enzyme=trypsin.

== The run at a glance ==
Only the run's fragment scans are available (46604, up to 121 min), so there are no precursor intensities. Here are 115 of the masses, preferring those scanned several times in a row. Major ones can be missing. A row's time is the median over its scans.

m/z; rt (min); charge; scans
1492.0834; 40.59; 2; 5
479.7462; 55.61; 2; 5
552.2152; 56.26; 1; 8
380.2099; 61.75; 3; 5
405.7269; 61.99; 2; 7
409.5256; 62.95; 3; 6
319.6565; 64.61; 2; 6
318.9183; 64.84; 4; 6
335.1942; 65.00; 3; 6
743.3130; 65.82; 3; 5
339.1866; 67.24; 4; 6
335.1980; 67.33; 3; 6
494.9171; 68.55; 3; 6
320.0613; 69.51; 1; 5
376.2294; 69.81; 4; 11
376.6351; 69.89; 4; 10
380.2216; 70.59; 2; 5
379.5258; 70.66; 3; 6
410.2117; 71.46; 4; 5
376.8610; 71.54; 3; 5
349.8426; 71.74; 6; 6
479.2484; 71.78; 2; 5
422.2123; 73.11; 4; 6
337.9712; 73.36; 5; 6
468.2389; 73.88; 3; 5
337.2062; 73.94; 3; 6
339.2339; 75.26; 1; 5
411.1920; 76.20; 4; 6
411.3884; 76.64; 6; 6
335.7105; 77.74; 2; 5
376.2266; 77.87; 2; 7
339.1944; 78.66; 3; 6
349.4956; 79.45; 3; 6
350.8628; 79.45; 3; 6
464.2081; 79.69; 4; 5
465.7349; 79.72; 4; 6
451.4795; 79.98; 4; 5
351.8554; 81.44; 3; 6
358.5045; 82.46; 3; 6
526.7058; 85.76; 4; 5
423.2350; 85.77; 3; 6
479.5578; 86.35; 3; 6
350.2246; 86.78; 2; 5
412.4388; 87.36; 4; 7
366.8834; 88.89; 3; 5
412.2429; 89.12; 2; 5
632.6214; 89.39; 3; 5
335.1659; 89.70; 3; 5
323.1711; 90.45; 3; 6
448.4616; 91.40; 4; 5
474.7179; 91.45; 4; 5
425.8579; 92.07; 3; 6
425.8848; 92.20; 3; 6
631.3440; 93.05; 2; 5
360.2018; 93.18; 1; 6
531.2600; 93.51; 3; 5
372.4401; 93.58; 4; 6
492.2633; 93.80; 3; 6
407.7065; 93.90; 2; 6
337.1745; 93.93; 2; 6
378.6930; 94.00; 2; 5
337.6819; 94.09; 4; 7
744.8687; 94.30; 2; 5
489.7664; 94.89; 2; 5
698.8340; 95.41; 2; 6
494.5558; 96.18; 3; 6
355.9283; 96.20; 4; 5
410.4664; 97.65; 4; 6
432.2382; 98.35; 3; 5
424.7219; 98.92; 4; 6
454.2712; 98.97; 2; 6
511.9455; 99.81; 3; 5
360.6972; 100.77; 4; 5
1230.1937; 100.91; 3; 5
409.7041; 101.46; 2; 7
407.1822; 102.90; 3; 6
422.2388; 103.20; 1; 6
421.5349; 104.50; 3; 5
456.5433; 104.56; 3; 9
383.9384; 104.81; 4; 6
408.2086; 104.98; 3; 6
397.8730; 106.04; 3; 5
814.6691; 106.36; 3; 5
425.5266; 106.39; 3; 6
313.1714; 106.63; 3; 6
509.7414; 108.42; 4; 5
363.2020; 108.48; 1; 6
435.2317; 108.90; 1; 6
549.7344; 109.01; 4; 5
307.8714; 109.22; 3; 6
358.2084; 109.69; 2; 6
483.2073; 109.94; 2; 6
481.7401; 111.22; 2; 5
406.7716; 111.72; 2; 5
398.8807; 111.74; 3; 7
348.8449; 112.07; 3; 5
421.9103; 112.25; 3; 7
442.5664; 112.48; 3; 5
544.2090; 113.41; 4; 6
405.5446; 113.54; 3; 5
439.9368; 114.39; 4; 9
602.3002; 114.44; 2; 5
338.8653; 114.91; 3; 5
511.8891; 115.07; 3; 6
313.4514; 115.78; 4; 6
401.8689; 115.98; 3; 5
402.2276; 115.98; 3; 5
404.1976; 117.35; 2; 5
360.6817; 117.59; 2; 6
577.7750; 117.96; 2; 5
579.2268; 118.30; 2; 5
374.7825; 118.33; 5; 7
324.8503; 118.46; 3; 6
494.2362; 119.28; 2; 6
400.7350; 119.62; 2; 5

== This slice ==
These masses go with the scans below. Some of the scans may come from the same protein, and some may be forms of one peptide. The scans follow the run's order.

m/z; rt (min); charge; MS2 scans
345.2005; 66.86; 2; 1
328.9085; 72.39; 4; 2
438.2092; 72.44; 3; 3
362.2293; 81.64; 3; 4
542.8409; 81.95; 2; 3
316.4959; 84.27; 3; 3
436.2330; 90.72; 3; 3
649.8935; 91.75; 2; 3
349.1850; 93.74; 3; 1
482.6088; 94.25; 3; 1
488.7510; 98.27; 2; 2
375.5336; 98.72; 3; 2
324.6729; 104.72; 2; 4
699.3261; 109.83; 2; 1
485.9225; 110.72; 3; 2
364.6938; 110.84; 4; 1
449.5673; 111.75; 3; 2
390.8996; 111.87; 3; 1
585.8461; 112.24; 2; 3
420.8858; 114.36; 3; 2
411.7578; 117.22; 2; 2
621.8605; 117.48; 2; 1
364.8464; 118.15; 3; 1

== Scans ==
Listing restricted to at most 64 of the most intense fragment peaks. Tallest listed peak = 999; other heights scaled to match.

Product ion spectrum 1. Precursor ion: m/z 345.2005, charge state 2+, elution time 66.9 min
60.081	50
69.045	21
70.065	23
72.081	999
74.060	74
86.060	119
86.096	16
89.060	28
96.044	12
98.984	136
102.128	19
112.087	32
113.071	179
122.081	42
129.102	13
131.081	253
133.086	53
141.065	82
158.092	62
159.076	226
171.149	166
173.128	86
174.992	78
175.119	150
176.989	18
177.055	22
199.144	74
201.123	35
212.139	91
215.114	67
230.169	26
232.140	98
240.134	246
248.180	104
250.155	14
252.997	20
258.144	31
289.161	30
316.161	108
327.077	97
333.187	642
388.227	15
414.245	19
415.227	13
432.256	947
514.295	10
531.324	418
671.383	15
Peptide: GTVVTGR (99%)
Annotated peaks:
mz,ion
72.081,imm. V
432.256,y4
333.187,y3
531.324,y5
131.081,a2
240.134,b3-18
159.076,b2
171.149,internal VV-28
175.119,y1
316.161,y3-17
232.140,y2
173.128,internal TV-28
141.065,b2-18
74.060,imm. T
199.144,internal VV
215.114,y2-17
158.092,y1-17
201.123,internal TV
112.087,imm. R-17
258.144,b3
414.245,y4-18
415.227,y4-17
514.295,y5-17

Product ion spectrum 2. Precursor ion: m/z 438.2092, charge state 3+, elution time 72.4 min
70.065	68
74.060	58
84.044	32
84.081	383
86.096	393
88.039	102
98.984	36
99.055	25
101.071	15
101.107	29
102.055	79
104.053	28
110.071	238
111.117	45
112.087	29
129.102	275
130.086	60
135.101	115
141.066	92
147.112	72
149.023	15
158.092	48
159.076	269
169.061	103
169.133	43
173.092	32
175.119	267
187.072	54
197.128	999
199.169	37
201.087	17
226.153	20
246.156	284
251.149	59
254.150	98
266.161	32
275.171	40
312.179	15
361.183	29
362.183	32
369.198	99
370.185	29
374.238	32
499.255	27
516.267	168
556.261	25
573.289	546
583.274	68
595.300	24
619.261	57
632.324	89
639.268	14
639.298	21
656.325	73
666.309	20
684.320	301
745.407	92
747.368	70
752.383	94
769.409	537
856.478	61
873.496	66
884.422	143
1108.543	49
Peptide: DAELHKEEDAR (99%)
Annotated peaks:
mz,ion
86.096,imm. L/I
84.081,imm. K-17
246.156,y2
159.076,a2
175.119,y1
110.071,imm. H
884.422,y7
169.061,b2-18
88.039,a1
102.055,imm. E
747.368,y6
619.261,y5
187.072,b2
1108.543,y9-18
158.092,y1-17
84.044,imm. E-18
112.087,imm. R-17
361.183,y3
101.107,imm. K
499.255,y8^2+

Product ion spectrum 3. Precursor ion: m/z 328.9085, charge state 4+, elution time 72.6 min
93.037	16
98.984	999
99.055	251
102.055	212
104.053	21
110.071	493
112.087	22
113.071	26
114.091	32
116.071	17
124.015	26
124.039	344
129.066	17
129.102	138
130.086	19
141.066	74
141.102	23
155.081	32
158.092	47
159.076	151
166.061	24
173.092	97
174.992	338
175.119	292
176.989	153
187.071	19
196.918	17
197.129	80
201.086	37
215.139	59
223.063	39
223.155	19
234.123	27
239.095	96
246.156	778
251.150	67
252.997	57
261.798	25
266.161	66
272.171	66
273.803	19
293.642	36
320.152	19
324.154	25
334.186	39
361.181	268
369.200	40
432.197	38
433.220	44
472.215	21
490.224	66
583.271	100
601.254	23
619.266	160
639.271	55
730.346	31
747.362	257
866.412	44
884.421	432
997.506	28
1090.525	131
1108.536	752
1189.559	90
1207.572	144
The same neutral mass as scan 2, in a different charge state and at about the same time. Shared peaks include that scan's b2, y1, y2, y3, y5, y6 and y7.
Peptide: DAELHKEEDAR (99%)
Annotated peaks:
mz,ion
246.156,y2
1108.536,y9-18
110.071,imm. H
884.421,y7
175.119,y1
361.181,y3
747.362,y6
102.055,imm. E
619.266,y5
159.076,a2
173.092,internal AE-28
251.150,internal LH
266.161,internal HK
490.224,y4
158.092,y1-17
866.412,y7-18
201.086,internal AE
997.506,y8
601.254,y5-18
112.087,imm. R-17
472.215,y4-18
223.155,internal LH-28
187.071,b2

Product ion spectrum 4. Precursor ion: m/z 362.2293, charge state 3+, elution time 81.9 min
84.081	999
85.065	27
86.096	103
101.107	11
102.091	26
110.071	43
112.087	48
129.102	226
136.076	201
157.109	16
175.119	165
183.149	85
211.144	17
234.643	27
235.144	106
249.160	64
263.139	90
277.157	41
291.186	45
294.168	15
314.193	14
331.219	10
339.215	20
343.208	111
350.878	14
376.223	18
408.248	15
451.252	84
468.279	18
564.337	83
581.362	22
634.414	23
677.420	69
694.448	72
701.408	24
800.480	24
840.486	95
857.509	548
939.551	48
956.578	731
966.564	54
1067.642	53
Peptide: KVYLIHRR (99%)
Annotated peaks:
mz,ion
84.081,imm. K-17
956.578,y7
857.509,y6
136.076,imm. Y
175.119,y1
235.144,internal VY-28
86.096,imm. L/I
840.486,y6-17
263.139,internal VY
451.252,y3-17
564.337,y4-17
694.448,y5
677.420,y5-17
249.160,internal YL-28
112.087,imm. R-17
939.551,y7-17
291.186,y4^2+
110.071,imm. H
277.157,internal YL
234.643,y3^2+
581.362,y4
339.215,y5-17^2+
376.223,internal VYL
468.279,y3
211.144,b2-17
157.109,y1-18
294.168,internal HR
314.193,y2-17
101.107,a1
331.219,y2

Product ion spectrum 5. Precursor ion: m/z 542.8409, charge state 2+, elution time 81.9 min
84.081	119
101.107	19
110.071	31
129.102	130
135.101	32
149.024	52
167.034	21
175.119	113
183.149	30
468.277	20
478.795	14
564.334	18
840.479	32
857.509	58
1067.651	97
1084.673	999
Same neutral mass as scan 4, at another charge and at about the same time. Shared peaks include that scan's y1, y3 and y6.
Peptide: KVYLIHRR (99%)
Annotated peaks:
mz,ion
1084.673,prec
84.081,imm. K-17
175.119,y1
857.509,y6
840.479,y6-17
110.071,imm. H
468.277,y3
101.107,a1
564.334,y4-17
478.795,y7^2+

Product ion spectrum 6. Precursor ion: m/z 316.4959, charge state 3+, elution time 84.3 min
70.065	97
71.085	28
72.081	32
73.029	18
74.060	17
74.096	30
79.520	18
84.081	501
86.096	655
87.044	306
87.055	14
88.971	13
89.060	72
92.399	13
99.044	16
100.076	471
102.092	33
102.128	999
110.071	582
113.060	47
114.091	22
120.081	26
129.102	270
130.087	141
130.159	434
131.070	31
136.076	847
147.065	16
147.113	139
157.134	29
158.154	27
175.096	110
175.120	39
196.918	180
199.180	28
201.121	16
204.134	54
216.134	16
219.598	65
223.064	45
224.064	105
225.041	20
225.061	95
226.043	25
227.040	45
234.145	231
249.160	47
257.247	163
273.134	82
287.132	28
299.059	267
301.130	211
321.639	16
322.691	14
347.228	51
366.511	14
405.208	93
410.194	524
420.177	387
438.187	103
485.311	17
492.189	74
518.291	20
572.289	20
Peptide: HYHYLSK (75%)
Annotated peaks:
mz,ion
136.076,imm. Y
86.096,imm. L/I
110.071,imm. H
410.194,a3
84.081,imm. K-17
420.177,b3-18
129.102,y1-18
234.145,y2
301.130,b2
130.087,y1-17
147.113,y1
438.187,b3
273.134,a2
219.598,b3^2+
347.228,y3
74.060,y1^2+
201.121,internal LS
216.134,y2-18

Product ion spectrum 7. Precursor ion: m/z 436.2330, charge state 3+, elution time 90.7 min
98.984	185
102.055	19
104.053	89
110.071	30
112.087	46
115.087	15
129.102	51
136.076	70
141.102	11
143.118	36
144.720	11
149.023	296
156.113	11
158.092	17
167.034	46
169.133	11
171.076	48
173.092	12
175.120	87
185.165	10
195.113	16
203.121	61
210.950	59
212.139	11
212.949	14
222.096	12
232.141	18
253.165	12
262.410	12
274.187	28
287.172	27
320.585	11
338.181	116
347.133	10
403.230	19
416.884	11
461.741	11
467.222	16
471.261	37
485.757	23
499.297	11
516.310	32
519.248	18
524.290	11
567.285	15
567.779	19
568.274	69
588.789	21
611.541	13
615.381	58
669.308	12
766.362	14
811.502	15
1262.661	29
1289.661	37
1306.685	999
Peptide: LRDRPTTEYR (99%)
Annotated peaks:
mz,ion
1306.685,prec
338.181,y2
175.120,y1
136.076,imm. Y
568.274,y4
112.087,imm. R-17
588.789,y9-17^2+
102.055,imm. E
519.248,y8^2+
158.092,y1-17
467.222,y3
766.362,y6
253.165,b2-17
669.308,y5
461.741,y7^2+
524.290,b4-17

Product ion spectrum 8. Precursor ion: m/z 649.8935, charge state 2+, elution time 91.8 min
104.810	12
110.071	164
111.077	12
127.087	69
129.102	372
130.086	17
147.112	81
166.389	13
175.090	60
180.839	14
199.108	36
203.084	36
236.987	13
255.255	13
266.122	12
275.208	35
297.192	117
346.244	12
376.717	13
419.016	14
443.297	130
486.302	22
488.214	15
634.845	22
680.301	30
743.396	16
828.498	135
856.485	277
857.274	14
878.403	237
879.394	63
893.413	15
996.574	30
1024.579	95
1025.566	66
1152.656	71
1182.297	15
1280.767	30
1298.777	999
Peptide: VIDRGTTIPAKK (99%)
Annotated peaks:
mz,ion
1298.777,prec
129.102,y1-18
856.485,b8
443.297,y4
297.192,internal PAK
1024.579,b10
147.112,y1
1152.656,b11
275.208,y2
996.574,a10
486.302,y9^2+
130.086,y1-17
743.396,b7
346.244,y3

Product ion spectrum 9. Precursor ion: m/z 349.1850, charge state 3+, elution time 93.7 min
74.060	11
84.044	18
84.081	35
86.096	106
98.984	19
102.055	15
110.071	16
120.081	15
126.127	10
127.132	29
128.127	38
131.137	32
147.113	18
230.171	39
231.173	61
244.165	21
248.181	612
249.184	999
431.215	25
Peptide: no peptide assigned

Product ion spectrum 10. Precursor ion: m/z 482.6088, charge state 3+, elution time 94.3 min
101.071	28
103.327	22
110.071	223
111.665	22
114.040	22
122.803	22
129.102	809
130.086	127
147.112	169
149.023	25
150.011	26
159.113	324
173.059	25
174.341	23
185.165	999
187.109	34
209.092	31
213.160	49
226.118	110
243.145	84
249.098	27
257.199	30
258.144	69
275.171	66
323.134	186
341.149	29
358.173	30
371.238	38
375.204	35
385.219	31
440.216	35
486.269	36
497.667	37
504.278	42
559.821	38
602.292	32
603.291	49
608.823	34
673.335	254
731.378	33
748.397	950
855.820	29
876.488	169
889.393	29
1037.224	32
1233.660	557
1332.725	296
Peptide: LVDNKKPFTQQK (99%)
Annotated peaks:
mz,ion
185.165,a2
748.397,y6
129.102,y1-18
1233.660,y10
1332.725,y11
876.488,y7
147.112,y1
130.086,y1-17
243.145,internal NK
258.144,y2-17
275.171,y2
213.160,b2
504.278,y4
371.238,internal NKK
559.821,y9^2+
486.269,y4-18
608.823,y10-17^2+
731.378,y6-17
602.292,internal PFTQQ
385.219,y3-18
257.199,internal KK
358.173,internal DNK
101.071,imm. Q

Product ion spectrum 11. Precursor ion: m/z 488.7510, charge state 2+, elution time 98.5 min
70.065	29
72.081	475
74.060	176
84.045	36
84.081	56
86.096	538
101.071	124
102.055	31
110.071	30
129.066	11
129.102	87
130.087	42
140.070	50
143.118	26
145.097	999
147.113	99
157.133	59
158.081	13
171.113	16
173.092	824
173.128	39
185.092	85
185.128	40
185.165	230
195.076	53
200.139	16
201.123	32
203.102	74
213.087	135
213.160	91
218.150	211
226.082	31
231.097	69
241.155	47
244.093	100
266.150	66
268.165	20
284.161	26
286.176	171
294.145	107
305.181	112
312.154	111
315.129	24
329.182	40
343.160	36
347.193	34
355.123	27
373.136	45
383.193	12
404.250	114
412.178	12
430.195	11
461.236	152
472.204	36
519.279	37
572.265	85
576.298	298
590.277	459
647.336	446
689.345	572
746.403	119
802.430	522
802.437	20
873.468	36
Peptide: ETVAGDVSAK (99%)
Annotated peaks:
mz,ion
72.081,imm. V
647.336,y7
576.298,y6
218.150,y2
74.060,imm. T
213.087,b2-18
746.403,y8
404.250,y4
305.181,y3
312.154,b3-18
244.093,internal AGD
147.113,y1
129.102,y1-18
203.102,a2
231.097,b2
84.081,imm. K-17
130.087,y1-17
329.182,internal TVAG
519.279,y5
84.045,imm. E-18
343.160,internal VAGD
201.123,y2-17
102.055,a1
200.139,y2-18
383.193,b4-18

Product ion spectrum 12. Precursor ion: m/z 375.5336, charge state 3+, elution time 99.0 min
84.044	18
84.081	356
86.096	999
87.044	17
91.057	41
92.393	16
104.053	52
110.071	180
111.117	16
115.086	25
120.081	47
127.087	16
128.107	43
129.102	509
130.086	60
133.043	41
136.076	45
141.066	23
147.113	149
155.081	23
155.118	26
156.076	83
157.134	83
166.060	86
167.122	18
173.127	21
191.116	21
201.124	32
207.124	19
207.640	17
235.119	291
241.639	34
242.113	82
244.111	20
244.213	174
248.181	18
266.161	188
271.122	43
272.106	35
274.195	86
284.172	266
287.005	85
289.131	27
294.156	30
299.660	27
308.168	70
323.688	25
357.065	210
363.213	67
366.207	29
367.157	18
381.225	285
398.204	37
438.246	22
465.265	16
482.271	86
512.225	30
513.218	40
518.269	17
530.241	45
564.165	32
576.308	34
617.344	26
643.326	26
Peptide: C[Carbamidomethyl]KPGSITPHK (99%)
Annotated peaks:
mz,ion
86.096,imm. L/I
129.102,y1-18
84.081,imm. K-17
235.119,internal PH
381.225,y3
284.172,y2
266.161,y2-18
110.071,imm. H
147.113,y1
482.271,y4
242.113,internal PGS
363.213,y3-18
130.086,y1-17
530.241,b5
271.122,b2-18
133.043,a1
513.218,b5-17
272.106,b2-17
241.639,y4^2+
201.124,internal SI
512.225,b5-18
289.131,b2
643.326,b6
155.081,internal PG
173.127,internal SI-28
191.116,y3^2+
207.124,internal PH-28
127.087,internal PG-28

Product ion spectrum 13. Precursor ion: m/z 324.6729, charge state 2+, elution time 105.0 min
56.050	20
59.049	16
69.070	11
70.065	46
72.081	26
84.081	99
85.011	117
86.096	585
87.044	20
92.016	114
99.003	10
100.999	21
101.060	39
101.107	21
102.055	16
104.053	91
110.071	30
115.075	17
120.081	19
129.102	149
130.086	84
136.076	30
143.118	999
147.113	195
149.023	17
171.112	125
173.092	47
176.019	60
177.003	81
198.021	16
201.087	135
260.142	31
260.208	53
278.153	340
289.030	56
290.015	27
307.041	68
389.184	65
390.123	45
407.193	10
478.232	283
Peptide: no confident match

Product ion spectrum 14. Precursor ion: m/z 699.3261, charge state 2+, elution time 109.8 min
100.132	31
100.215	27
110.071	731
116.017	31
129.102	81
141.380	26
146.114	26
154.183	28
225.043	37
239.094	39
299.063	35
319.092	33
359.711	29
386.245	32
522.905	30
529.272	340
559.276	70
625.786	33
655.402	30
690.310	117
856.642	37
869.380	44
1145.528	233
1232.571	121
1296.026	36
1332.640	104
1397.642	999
Peptide: KREN[Deamidated]YQSTHSF (60%)
Annotated peaks:
mz,ion
1397.642,prec
110.071,imm. H
529.272,b4
1145.528,b9
1232.571,b10
690.310,prec-18^2+
869.380,y7
386.245,a3

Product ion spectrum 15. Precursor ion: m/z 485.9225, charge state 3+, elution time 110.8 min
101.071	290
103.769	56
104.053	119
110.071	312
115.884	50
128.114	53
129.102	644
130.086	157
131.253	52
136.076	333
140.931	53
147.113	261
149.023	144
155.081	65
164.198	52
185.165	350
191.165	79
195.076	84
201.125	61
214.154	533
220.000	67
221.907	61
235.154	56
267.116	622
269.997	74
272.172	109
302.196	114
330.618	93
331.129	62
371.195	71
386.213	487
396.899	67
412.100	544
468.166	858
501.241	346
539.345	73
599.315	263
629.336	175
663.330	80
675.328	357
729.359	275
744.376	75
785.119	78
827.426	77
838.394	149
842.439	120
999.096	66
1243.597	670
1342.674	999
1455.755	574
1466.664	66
Peptide: LVDRDIDKDNPR (99%)
Annotated peaks:
mz,ion
1342.674,y11
1243.597,y10
1455.755,prec
386.213,y3
185.165,a2
501.241,y4
599.315,b5
629.336,y5
272.172,y2
663.330,y11-17^2+
827.426,b7

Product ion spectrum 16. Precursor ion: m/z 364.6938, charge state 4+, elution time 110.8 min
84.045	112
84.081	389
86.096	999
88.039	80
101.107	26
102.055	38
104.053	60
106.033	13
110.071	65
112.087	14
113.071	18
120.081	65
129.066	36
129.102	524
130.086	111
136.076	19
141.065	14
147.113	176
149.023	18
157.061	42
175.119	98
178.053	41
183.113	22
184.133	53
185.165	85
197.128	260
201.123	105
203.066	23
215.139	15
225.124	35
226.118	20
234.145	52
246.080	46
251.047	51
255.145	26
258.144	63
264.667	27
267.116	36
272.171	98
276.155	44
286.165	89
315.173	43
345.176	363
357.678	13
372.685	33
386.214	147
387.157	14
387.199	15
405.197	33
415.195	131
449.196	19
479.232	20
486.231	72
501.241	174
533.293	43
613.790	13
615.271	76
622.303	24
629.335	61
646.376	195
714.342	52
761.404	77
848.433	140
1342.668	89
Same neutral mass as scan 15, in a different charge state and at about the same time. Shared peaks include scan 15's y2, y3, y4, y5 and y11.
Peptide: LVDRDIDKDNPR (99%)
Annotated peaks:
mz,ion
86.096,imm. L/I
84.081,imm. K-17
501.241,y4
386.214,y3
175.119,y1
272.171,y2
1342.668,y11
185.165,a2
88.039,imm. D
486.231,internal VDRD
629.335,y5
315.173,y5^2+
372.685,y6^2+
255.145,y2-17
101.107,imm. K
622.303,y10^2+
112.087,imm. R-17
613.790,y10-17^2+

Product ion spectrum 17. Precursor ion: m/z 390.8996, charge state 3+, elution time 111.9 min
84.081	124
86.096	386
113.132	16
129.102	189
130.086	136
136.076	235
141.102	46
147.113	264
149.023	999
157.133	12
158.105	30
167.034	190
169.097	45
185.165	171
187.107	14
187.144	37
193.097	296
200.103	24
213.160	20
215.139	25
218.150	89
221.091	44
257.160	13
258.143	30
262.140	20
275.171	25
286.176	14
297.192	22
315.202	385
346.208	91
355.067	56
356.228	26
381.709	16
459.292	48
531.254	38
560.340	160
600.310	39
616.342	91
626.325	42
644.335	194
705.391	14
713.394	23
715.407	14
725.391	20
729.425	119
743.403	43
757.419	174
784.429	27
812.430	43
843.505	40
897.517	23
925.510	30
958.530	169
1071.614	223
Against scan 8, this peptide measures about 128.10 Da lighter. Recurring here: that scan's b7 and y1. Moved by the same mass: scan 8's y3 to 218.150 (y2 here), y4 to 315.202 (y3 here).
Peptide: VIDRGTTIPAK (99%)
Annotated peaks:
mz,ion
86.096,imm. L/I
315.202,y3
147.113,y1
1071.614,y10
129.102,y1-18
185.165,a2
958.530,y9
130.086,y1-17
84.081,imm. K-17
218.150,y2
743.403,b7
843.505,y8
158.105,y3^2+
297.192,y3-18
725.391,b7-18
213.160,b2
715.407,a7

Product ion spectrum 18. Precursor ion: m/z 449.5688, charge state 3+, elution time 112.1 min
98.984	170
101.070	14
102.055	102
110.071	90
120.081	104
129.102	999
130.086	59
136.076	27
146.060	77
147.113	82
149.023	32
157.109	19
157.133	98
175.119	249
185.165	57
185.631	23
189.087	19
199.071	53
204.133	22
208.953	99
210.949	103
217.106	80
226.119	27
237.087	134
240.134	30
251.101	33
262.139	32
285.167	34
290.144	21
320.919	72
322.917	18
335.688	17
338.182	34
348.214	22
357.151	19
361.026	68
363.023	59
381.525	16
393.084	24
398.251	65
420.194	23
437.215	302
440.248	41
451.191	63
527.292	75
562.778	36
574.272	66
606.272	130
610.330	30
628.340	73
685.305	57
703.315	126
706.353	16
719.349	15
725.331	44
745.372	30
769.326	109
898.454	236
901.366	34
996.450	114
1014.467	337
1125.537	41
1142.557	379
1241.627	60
Peptide: RQIETLSEQDK (90%)
Annotated peaks:
mz,ion
129.102,y1-18
606.272,y5
102.055,imm. E
147.113,y1
527.292,b4
628.340,b5
398.251,b3
130.086,y1-17
285.167,b2
262.139,y2
610.330,b5-18
719.349,y6
101.070,imm. Q

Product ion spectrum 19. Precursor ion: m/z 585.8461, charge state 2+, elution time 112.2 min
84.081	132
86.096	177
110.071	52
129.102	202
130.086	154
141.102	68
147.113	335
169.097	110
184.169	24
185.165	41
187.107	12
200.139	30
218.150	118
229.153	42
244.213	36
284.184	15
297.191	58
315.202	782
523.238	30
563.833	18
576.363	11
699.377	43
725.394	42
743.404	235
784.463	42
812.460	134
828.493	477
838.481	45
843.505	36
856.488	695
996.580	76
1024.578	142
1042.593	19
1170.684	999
Same neutral mass as scan 17, in a different charge state and at about the same time. Shared peaks include scan 17's b7, y1, y2, y3 and y8.
Peptide: VIDRGTTIPAK (99%)
Annotated peaks:
mz,ion
1170.684,prec
315.202,y3
856.488,b8
828.493,a8
147.113,y1
743.404,b7
129.102,y1-18
86.096,imm. L/I
130.086,y1-17
1024.578,b10
84.081,imm. K-17
218.150,y2
169.097,internal PA
996.580,a10
141.102,internal PA-28
297.191,y3-18
838.481,b8-18
725.394,b7-18
185.165,a2
843.505,y8
200.139,y2-18

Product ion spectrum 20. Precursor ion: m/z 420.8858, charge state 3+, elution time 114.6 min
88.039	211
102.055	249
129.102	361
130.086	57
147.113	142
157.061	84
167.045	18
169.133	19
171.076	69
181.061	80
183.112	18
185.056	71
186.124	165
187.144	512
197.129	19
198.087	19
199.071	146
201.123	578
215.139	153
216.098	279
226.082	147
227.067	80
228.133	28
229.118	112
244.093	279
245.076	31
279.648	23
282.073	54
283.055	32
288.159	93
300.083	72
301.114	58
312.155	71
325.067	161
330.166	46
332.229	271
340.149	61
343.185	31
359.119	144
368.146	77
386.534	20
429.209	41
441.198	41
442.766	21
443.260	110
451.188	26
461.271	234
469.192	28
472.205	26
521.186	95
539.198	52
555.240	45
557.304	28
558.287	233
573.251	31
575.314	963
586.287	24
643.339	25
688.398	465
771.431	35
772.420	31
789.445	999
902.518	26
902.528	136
Peptide: NEDITINEGKK (99%)
Annotated peaks:
mz,ion
789.445,y7
575.314,y5
201.123,internal DI-28
187.144,internal IT-28
688.398,y6
129.102,y1-18
216.098,a2
244.093,b2
332.229,y3
102.055,imm. E
461.271,y4
558.287,y5-17
88.039,imm. D
186.124,internal GK
215.139,internal IT
226.082,b2-18
359.119,b3
147.113,y1
902.528,y8
229.118,internal DI
443.260,y4-18
288.159,y5^2+
227.067,b2-17
312.155,internal DIT-18
301.114,internal NEG
130.086,y1-17
330.166,internal DIT
555.240,b5-18
429.209,internal NEGK
771.431,y7-18
772.420,y7-17
245.076,internal ED
573.251,b5
228.133,internal IN
557.304,y5-18
472.205,b4
279.648,y5-17^2+
442.766,y8-18^2+
197.129,internal IT-18

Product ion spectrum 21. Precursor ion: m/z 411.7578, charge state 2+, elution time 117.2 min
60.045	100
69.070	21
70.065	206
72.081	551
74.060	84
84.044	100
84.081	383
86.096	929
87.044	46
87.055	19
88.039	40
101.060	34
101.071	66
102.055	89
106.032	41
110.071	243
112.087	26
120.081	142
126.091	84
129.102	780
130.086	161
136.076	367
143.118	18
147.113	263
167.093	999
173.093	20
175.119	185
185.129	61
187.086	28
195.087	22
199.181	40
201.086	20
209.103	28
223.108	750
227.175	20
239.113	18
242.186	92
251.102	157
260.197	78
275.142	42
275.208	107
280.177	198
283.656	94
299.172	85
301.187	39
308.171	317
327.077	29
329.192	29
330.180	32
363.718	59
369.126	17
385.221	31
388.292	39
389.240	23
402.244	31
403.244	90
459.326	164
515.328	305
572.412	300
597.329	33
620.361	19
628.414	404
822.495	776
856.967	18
Peptide: SYIALKK (95%)
Annotated peaks:
mz,ion
86.096,imm. L/I
129.102,y1-18
223.108,a2
84.081,imm. K-17
136.076,imm. Y
572.412,y5
147.113,y1
459.326,y4
130.086,y1-17
251.102,b2
275.208,y2
60.045,a1
403.244,prec-17^2+
388.292,y3

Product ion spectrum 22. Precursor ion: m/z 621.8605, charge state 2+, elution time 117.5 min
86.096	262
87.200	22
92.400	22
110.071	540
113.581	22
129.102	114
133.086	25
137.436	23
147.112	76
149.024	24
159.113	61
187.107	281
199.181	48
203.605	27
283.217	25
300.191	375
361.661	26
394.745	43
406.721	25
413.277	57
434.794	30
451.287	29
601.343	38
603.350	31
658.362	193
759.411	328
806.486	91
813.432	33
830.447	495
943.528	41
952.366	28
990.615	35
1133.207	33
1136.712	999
Peptide: SVIIATGGSPK[Carbamidomethyl]R (70%)
Annotated peaks:
mz,ion
830.447,y8
300.191,b3
759.411,y7
187.107,b2
86.096,imm. L/I
658.362,y6
159.113,a2
413.277,b4
943.528,y9
601.343,y5
406.721,y8-18^2+

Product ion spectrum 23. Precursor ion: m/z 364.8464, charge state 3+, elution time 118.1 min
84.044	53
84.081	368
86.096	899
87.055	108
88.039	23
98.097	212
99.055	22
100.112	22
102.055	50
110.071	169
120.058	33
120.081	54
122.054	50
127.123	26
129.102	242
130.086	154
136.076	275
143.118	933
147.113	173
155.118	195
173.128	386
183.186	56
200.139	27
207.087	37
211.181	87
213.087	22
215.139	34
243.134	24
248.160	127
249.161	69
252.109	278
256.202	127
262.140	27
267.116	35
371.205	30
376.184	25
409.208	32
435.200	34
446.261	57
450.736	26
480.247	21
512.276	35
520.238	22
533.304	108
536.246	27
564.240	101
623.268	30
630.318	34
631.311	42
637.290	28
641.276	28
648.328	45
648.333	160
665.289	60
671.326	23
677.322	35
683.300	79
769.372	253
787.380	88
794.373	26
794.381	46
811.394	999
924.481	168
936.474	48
Peptide: ISLNEEEMK (90%)
Annotated peaks:
mz,ion
86.096,imm. L/I
173.128,a2
84.081,imm. K-17
129.102,y1-18
147.113,y1
130.086,y1-17
87.055,imm. N
665.289,y5
84.044,imm. E-18
102.055,imm. E
536.246,y4

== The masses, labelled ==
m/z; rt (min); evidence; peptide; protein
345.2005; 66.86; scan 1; GTVVTGR; tuf
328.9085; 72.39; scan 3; DAELHKEEDAR; a variant or close relative of dnaK
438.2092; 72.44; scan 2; DAELHKEEDAR; a variant or close relative of dnaK
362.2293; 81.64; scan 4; KVYLIHRR; trxB
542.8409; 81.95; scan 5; KVYLIHRR; trxB
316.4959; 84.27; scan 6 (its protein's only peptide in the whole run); HYHYLSK (uncertain); CMP-N-acetylneuraminic acid synthetase (A0ABD7CE94), if the peptide is right (rests on one peptide)
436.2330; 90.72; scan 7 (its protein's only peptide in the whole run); LRDRPTTEYR; Restriction endonuclease (A0A2A6XFU4) (rests on one peptide)
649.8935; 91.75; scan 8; VIDRGTTIPAKK; dnaK
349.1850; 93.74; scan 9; not assigned; -
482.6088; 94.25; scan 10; LVDNKKPFTQQK; a variant or close relative of cag7
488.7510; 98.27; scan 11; ETVAGDVSAK; Peptidoglycan-binding protein (A0A1Q9JC45)
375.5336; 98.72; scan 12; C[Carbamidomethyl]KPGSITPHK; tuf
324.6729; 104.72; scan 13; not assigned; -
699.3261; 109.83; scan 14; KREN[Deamidated]YQSTHSF (uncertain); hypB, if the peptide is right
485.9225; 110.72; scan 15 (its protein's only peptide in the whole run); LVDRDIDKDNPR; 4-hydroxybenzoate polyprenyltransferase (A0AAC8N3B1) (rests on one peptide)
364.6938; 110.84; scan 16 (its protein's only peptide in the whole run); LVDRDIDKDNPR; 4-hydroxybenzoate polyprenyltransferase (A0AAC8N3B1) (rests on one peptide)
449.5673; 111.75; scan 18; RQIETLSEQDK; a variant or close relative of Heme chaperone HemW (A0AAE7P709)
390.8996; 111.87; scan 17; VIDRGTTIPAK; dnaK
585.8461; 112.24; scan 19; VIDRGTTIPAK; dnaK
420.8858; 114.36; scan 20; NEDITINEGKK; ureA
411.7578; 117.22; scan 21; SYIALKK; Peptidylprolyl isomerase (A0ABD7CCM7)
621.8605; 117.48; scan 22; SVIIATGGSPK[Carbamidomethyl]R (uncertain); trxB, if the peptide is right
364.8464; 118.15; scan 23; ISLNEEEMK; Peptidylprolyl isomerase (A0ABD7CCM7)

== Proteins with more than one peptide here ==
- Scans 1 and 12: 2 peptides of Elongation factor Tu (tuf, P56003). These scans cover residues 230-236 and 299-308 of its 399 residues.
- Scans 2, 3, 8, 17 and 19: 3 peptides of Chaperone protein DnaK (dnaK, P55994) or of its close relatives.
- Scans 21 and 23: 2 peptides of Peptidylprolyl isomerase (HGK51_04765, A0ABD7CCM7). These scans cover residues 203-211 and 290-296 of its 487 residues.